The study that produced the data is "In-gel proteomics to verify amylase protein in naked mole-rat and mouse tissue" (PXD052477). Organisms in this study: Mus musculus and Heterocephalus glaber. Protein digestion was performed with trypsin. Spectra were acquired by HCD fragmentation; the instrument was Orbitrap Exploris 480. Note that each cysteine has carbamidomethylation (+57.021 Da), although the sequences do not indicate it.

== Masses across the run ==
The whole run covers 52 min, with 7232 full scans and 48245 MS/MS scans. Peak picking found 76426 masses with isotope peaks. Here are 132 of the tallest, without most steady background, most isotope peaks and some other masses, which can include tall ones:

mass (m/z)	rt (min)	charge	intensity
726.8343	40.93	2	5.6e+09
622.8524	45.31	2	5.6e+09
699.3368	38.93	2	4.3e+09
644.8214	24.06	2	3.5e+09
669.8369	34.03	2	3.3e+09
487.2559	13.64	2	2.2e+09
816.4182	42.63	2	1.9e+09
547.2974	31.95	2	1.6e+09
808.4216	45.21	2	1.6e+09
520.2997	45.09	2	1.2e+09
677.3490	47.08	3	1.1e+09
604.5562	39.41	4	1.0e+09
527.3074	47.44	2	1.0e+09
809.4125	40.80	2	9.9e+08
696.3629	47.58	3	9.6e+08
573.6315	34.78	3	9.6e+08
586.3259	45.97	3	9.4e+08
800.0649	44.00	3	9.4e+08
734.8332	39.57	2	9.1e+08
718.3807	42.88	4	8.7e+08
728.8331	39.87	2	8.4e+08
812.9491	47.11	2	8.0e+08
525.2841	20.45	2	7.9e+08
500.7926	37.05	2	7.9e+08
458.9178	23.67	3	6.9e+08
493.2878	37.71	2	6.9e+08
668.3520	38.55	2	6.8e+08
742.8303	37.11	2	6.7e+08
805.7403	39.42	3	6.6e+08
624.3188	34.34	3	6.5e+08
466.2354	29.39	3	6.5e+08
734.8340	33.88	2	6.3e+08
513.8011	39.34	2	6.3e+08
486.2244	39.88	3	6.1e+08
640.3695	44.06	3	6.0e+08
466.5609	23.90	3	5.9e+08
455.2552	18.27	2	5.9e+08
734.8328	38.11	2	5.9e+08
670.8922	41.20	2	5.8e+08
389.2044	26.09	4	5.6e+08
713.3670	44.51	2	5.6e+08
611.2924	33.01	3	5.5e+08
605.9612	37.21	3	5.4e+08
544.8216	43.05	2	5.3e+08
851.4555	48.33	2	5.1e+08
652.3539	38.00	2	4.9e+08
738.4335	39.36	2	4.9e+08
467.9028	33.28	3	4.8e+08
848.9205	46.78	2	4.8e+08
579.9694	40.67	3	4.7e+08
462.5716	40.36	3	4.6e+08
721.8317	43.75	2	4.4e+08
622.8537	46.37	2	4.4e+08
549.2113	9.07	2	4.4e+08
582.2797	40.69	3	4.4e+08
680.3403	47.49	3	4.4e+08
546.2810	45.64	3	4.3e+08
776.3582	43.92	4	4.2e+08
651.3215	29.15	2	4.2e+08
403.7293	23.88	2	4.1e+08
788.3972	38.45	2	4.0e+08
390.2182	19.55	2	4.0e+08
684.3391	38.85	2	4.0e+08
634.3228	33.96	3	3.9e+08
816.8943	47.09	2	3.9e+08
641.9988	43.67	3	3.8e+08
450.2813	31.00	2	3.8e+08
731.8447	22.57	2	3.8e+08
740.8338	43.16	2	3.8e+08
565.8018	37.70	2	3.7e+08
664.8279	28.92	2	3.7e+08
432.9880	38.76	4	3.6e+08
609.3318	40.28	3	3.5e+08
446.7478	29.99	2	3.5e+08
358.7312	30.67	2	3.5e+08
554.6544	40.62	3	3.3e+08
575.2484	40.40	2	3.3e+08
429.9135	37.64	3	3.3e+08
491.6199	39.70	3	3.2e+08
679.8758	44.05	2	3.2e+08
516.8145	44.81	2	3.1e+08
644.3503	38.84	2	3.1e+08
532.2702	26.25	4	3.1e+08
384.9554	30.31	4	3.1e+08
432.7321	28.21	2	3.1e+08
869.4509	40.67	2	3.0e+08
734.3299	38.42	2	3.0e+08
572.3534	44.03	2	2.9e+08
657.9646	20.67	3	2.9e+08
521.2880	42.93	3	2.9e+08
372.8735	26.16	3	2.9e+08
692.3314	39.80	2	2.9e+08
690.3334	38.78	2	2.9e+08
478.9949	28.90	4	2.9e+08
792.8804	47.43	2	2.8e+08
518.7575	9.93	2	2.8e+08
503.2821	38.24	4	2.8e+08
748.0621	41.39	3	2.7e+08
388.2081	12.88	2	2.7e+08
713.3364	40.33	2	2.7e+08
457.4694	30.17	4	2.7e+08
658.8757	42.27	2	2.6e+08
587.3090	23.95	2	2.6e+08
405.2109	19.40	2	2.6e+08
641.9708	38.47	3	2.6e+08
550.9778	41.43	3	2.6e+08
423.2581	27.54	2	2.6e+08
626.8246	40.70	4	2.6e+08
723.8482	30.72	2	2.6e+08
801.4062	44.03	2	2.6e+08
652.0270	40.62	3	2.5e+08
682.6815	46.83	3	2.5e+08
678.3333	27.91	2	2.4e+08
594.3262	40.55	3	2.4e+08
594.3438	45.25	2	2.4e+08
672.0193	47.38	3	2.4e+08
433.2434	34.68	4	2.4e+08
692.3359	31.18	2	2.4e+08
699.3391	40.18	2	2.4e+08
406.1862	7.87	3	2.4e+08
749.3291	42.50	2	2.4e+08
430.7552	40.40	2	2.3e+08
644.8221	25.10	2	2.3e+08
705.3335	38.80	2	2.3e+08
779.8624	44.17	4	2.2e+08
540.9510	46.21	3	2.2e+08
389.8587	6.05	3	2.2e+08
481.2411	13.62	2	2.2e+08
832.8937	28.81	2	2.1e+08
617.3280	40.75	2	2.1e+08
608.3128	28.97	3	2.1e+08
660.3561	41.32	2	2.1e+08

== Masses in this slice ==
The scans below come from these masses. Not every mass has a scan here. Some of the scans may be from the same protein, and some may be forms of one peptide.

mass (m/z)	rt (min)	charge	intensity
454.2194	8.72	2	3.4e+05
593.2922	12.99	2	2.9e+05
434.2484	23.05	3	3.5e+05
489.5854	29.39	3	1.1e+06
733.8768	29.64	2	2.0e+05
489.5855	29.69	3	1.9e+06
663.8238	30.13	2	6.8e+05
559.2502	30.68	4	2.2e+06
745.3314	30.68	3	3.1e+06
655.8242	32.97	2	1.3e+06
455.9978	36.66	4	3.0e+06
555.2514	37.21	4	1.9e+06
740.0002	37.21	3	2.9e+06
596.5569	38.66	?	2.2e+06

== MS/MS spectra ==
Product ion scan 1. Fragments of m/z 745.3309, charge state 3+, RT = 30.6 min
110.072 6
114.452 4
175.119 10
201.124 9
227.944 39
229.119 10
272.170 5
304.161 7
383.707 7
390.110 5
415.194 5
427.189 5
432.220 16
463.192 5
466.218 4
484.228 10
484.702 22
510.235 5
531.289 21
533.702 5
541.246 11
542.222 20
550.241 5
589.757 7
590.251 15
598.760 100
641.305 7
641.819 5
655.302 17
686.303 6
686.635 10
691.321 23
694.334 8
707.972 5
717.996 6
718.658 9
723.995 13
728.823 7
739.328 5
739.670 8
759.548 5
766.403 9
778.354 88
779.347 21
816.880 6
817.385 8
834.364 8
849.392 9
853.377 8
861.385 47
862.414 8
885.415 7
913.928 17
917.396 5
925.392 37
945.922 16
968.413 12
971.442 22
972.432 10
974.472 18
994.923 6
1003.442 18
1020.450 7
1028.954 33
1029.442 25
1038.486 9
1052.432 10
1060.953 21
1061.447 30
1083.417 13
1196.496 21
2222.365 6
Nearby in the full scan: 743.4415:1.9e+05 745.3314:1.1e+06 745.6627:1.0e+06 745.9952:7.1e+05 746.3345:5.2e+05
Rank 1: IDDGHRLCNDLM[Oxidation]SCVQER
Match probability: 99%
From: Protein kinase C and casein kinase substrate in neurons protein 1 (Pacsin1, Q61644, Mus musculus)
Matched peaks:
110.072,imm H
175.119,y1
201.124,a2
229.119,b2
304.161,y2
390.110,int CND
415.194,y3-NH3
432.220,y3
463.192,y7 2+
466.218,int DGHR
484.228,b8 2+
531.289,y4
541.246,b9 2+
589.757,b10-H2O 2+
590.251,b10-NH3 2+
598.760,b10 2+
655.302,b11 2+
691.321,y5
694.334,b6
723.995,prec-CH4SO 3+
728.823,b12 2+
739.328,prec-H2O 3+
778.354,y6
861.385,y7-CH4SO
913.928,y15-CH4SO 2+
925.392,y7
945.922,y15 2+
971.442,y16-CH4SO 2+
974.472,y8-CH4SO
994.923,y16-NH3 2+
1003.442,y16 2+
1020.450,y8-H2O
1028.954,y17-CH4SO 2+
1038.486,y8
1052.432,y17-NH3 2+
1060.953,y17 2+
1061.447,y17 2+ isotope
1196.496,b10

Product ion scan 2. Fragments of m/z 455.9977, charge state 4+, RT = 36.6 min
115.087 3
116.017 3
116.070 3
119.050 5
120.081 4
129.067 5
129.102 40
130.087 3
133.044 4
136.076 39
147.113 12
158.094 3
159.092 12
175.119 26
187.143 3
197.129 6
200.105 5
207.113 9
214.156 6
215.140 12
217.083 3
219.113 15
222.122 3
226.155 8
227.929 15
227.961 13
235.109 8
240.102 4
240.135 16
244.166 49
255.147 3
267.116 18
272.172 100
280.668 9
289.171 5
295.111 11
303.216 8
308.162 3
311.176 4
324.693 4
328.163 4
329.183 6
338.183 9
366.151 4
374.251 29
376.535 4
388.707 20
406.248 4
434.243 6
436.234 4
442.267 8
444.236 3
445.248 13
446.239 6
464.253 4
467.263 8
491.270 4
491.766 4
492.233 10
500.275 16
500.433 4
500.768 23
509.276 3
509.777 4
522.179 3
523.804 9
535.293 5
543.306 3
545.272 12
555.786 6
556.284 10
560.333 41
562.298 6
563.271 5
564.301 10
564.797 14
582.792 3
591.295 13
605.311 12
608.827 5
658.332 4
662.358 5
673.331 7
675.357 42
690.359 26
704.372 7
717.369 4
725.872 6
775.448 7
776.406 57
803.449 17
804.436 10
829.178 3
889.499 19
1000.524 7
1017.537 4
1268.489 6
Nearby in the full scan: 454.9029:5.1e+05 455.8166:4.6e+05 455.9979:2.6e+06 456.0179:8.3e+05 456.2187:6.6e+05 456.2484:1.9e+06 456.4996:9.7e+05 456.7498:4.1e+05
Rank 1: IEKAYAQQLTDWAKR
Match probability: 99%
From: Protein kinase C and casein kinase substrate in neurons protein 1 (Pacsin1, Q61644, Mus musculus)
Matched peaks:
136.076,imm Y
158.094,y1-NH3
159.092,imm W
175.119,y1
200.105,int AQ
207.113,int AY-CO
215.140,a2
217.083,int TD
235.109,int AY
280.668,y4 2+
303.216,y2
328.163,int AQQ
329.183,int EKA
338.183,y5 2+
374.251,y3
388.707,y6 2+
434.243,int KAYA
442.267,b4
445.248,y7 2+
500.275,y8-H2O 2+
500.768,y8-NH3 2+
509.276,y8 2+
509.777,y8 2+ isotope
543.306,y4-NH3
560.333,y4
564.301,y9-H2O 2+
608.827,y10 2+
658.332,y5-NH3
675.357,y5
690.359,y11 2+
717.369,y12-NH3 2+
725.872,y12 2+
776.406,y6
889.499,y7
1000.524,y8-NH3

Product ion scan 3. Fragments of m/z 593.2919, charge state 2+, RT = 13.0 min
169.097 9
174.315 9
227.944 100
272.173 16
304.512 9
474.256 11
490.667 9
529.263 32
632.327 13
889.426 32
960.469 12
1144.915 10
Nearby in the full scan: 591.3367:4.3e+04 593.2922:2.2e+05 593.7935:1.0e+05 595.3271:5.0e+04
Rank 1: GAPAGAEASPTEK
Match probability: 90%
From: MAP7 domain-containing protein 2 isoform X1 (Map7d2, A0AAX6Q607, Heterocephalus glaber)
Matched peaks:
474.256,y4
529.263,y11 2+
632.327,y6
889.426,y9
960.469,y10

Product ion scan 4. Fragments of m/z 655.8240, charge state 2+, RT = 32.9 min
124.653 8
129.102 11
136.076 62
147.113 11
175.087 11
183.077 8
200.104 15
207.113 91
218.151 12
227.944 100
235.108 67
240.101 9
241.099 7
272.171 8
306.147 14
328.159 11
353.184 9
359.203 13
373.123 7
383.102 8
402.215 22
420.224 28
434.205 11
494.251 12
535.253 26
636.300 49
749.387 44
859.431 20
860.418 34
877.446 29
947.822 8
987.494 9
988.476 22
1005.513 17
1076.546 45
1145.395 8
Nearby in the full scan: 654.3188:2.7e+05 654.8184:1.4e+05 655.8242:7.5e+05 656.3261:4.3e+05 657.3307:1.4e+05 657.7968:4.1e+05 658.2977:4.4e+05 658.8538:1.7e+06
Rank 1: AYAQQLTDW[Oxidation]AK
Match probability: 90%
From: Protein kinase C and casein kinase substrate in neurons protein 1 (Pacsin1, Q61644, Mus musculus)
Matched peaks:
129.102,y1-H2O
136.076,imm Y
147.113,y1
200.104,int AQ
207.113,a2
218.151,y2
235.108,b2
306.147,b3
402.215,y3-H2O
420.224,y3
434.205,b4
494.251,y8-H2O 2+
535.253,y4
636.300,y5
749.387,y6
859.431,y7-H2O
860.418,y7-NH3
877.446,y7
987.494,y8-H2O
988.476,y8-NH3
1005.513,y8
1076.546,y9

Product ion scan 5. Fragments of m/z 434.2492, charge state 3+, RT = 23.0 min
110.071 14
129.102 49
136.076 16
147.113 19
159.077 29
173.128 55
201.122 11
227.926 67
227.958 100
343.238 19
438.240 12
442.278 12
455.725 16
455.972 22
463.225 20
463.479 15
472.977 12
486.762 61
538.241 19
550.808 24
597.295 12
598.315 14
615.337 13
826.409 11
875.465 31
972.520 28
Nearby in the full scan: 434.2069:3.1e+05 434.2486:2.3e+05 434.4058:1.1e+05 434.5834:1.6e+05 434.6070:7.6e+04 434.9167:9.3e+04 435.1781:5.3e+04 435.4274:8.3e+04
Rank 1: TVKPPYQGSPVK
Match probability: 99%
From: MAP7 domain-containing protein 2 isoform X1 (Map7d2, A0AAX6Q607, Heterocephalus glaber)
Matched peaks:
129.102,y1-H2O
136.076,imm Y
147.113,y1
173.128,a2
201.122,b2
343.238,y3
438.240,y8 2+
486.762,y9 2+
550.808,y10 2+
598.315,y6-NH3
615.337,y6
875.465,y8
972.520,y9

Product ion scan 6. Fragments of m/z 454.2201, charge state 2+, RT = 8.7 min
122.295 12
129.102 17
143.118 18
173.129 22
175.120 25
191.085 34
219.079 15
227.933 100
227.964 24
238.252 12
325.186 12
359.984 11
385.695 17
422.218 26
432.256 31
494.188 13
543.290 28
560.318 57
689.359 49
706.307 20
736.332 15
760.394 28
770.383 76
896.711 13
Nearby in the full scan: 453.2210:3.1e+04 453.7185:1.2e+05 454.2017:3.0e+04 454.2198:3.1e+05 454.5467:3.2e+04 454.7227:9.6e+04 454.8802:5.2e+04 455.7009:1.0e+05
Rank 1: M[Oxidation]AEQSAVR
Match probability: 95%
From: MAP7 domain-containing protein 2 isoform X1 (Map7d2, A0AAX6Q607, Heterocephalus glaber)
Matched peaks:
175.120,y1
191.085,a2
219.079,b2
422.218,prec-CH4SO 2+
432.256,y4
543.290,y5-NH3
560.318,y5
689.359,y6
760.394,y7

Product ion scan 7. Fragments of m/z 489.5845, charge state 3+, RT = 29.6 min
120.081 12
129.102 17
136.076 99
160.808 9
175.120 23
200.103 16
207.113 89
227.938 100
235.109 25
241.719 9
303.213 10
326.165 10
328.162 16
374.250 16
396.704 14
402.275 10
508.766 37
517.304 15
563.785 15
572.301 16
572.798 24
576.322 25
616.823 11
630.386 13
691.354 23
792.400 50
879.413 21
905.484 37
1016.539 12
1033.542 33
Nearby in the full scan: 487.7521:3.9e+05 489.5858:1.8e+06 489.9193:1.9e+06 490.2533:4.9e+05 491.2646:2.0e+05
Compared with scan 4, this peptide measures about 156.10 Da heavier. Shared peaks include scan 4's b2. Moved by the same mass: that scan's y1 to 303.213 (y2 here), y2 to 374.250 (y3 here), y3 to 576.322 (y4 here), y4 to 691.354 (y5 here), y5 to 792.400 (y6 here).
Rank 1: AYAQQLTDW[Oxidation]AKR
Match probability: 90%
From: Protein kinase C and casein kinase substrate in neurons protein 1 (Pacsin1, Q61644, Mus musculus)
Matched peaks:
136.076,imm Y
175.120,y1
200.103,int AQ
207.113,a2
235.109,b2
303.213,y2
328.162,int AQQ
374.250,y3
396.704,y6 2+
508.766,y8-NH3 2+
572.301,y9-H2O 2+
572.798,y9-NH3 2+
576.322,y4
616.823,y10 2+
691.354,y5
792.400,y6
905.484,y7
1033.542,y8

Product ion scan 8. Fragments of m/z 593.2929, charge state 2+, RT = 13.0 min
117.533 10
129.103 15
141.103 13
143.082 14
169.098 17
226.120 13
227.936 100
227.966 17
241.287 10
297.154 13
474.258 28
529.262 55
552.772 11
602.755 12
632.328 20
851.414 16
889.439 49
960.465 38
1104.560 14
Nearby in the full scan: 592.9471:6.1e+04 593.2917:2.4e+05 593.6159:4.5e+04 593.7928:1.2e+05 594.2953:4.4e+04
The same precursor as scan 3 and at about the same time. The peaks in common include scan 3's y4, y6, y9, y10 and y11 2+.
Rank 1: GAPAGAEASPTEK
Match probability: 90%
From: MAP7 domain-containing protein 2 isoform X1 (Map7d2, A0AAX6Q607, Heterocephalus glaber)
Matched peaks:
129.103,y1-H2O
141.103,int AP-CO
169.098,int AP
226.120,b3
297.154,b4
474.258,y4
529.262,y11 2+
632.328,y6
889.439,y9
960.465,y10

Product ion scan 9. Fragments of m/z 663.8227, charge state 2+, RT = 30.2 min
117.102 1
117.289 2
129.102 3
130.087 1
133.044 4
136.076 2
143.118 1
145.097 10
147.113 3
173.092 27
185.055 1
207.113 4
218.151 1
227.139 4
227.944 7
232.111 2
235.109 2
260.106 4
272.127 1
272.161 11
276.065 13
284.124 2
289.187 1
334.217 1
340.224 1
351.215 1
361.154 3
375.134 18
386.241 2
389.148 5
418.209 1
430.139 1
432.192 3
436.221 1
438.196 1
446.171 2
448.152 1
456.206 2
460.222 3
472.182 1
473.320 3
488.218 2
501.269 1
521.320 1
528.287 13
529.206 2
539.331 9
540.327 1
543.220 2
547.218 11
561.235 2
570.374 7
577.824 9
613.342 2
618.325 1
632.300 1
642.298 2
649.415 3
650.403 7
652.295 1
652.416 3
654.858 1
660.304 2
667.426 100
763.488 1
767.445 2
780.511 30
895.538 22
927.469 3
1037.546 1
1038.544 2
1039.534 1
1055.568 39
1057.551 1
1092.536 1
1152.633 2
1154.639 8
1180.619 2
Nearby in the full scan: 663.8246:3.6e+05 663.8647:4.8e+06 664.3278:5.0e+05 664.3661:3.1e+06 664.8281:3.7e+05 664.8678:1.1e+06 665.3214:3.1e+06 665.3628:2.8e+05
Rank 1: AYAQQLTDW[Dioxidation]AK
Match probability: 35%
From: Protein kinase C and casein kinase substrate in neurons protein 1 (Pacsin1, Q61644, Mus musculus), if the peptide is right
Matched peaks:
129.102,y1-H2O
130.087,y1-NH3
136.076,imm Y
147.113,y1
207.113,a2
218.151,y2
235.109,b2
418.209,y3-H2O
436.221,y3
652.295,y5
1092.536,y9

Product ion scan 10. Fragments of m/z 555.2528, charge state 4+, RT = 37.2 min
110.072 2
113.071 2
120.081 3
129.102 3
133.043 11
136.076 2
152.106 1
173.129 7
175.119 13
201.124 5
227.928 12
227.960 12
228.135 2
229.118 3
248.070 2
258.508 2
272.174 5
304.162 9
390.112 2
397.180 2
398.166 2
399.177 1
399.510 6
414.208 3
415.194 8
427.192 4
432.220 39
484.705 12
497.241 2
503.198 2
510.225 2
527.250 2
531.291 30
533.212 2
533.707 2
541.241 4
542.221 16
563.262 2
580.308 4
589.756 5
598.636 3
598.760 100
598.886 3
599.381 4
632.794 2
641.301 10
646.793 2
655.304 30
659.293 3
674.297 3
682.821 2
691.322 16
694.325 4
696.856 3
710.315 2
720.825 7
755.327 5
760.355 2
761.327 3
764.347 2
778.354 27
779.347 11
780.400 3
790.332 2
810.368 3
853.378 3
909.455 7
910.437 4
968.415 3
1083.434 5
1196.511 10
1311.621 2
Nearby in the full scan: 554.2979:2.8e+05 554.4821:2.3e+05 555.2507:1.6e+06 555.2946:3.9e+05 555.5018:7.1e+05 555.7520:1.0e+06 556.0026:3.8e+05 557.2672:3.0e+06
Compared with scan 1, this peptide measures about 15.99 Da lighter. Shared peaks include scan 1's b10 2+, b11 2+, y1, y2, y3, y4, y5 and y6. Moved by the same mass, divided by the ion's charge: that scan's b12 2+ to 720.825.
Rank 1: IDDGHRLCNDLMSCVQER
Match probability: 99%
From: Protein kinase C and casein kinase substrate in neurons protein 1 (Pacsin1, Q61644, Mus musculus)
Matched peaks:
110.072,imm H
133.043,imm C(cam)
175.119,y1
201.124,a2
228.135,int VQ
229.118,b2
248.070,int SC
304.162,y2
390.112,int CND
399.510,b10 3+
414.208,y3-H2O
415.194,y3-NH3
432.220,y3
531.291,y4
541.241,b9 2+
589.756,b10-H2O 2+
598.760,b10 2+
646.793,b11-NH3 2+
655.304,b11 2+
674.297,y5-NH3
691.322,y5
694.325,b6
720.825,b12 2+
755.327,b13-H2O 2+
761.327,y6-NH3
764.347,b13 2+
778.354,y6
1196.511,b10

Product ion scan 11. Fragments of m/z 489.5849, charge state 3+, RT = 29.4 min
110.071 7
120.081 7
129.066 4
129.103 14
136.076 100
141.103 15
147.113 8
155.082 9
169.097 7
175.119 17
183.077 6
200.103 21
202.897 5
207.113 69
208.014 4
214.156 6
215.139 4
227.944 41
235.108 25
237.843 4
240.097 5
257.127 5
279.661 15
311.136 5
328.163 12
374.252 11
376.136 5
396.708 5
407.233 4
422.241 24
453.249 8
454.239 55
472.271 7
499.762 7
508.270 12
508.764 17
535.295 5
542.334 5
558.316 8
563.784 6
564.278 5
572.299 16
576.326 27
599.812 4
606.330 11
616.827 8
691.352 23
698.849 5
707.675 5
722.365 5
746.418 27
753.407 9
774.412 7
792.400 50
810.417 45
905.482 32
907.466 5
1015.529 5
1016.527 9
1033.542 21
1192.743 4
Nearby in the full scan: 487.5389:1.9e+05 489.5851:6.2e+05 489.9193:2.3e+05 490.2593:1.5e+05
Same precursor as scan 7 and at about the same time. The peaks in common include that scan's y3, y4, y5, y6, y6 2+, y7, y8 and y10 2+.
Rank 1: AYAQQLTDW[Oxidation]AKR
Match probability: 90%
From: Protein kinase C and casein kinase substrate in neurons protein 1 (Pacsin1, Q61644, Mus musculus)
Matched peaks:
136.076,imm Y
175.119,y1
200.103,int AQ
207.113,a2
215.139,int LT
235.108,b2
257.127,int QQ
328.163,int AQQ
374.252,y3
396.708,y6 2+
453.249,y7 2+
508.270,y8-H2O 2+
508.764,y8-NH3 2+
558.316,y4-H2O
572.299,y9-H2O 2+
576.326,y4
616.827,y10 2+
691.352,y5
792.400,y6
905.482,y7
1015.529,y8-H2O
1016.527,y8-NH3
1033.542,y8

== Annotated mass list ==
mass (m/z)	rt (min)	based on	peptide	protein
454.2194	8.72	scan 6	M[Oxidation]AEQSAVR	Map7d2
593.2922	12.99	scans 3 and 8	GAPAGAEASPTEK	Map7d2
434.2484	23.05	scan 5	TVKPPYQGSPVK	Map7d2
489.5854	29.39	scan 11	AYAQQLTDW[Oxidation]AKR	Pacsin1
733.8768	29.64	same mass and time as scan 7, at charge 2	AYAQQLTDW[Oxidation]AKR	Pacsin1
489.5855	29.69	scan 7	AYAQQLTDW[Oxidation]AKR	Pacsin1
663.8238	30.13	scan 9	AYAQQLTDW[Dioxidation]AK (only a guess)	Pacsin1, if the peptide is right
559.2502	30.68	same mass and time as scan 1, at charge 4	IDDGHRLCNDLM[Oxidation]SCVQER	Pacsin1
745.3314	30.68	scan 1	IDDGHRLCNDLM[Oxidation]SCVQER	Pacsin1
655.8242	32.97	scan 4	AYAQQLTDW[Oxidation]AK	Pacsin1
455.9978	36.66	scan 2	IEKAYAQQLTDWAKR	Pacsin1
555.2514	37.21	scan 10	IDDGHRLCNDLMSCVQER	Pacsin1
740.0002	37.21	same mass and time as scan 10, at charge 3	IDDGHRLCNDLMSCVQER	Pacsin1
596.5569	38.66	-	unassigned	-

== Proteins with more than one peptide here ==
- Scans 1, 2, 4, 7, 10 and 11: 4 peptides of Protein kinase C and casein kinase substrate in neurons protein 1 (Pacsin1, Q61644, Mus musculus). These scans cover residues 29-46 and 49-63 of its 441 residues. Scan 9 may belong here too.
- Scans 3, 5, 6 and 8: 3 peptides of MAP7 domain-containing protein 2 isoform X1 (Map7d2, A0AAX6Q607, Heterocephalus glaber). These scans cover residues 26-33, 305-317 and 369-380 of its 816 residues.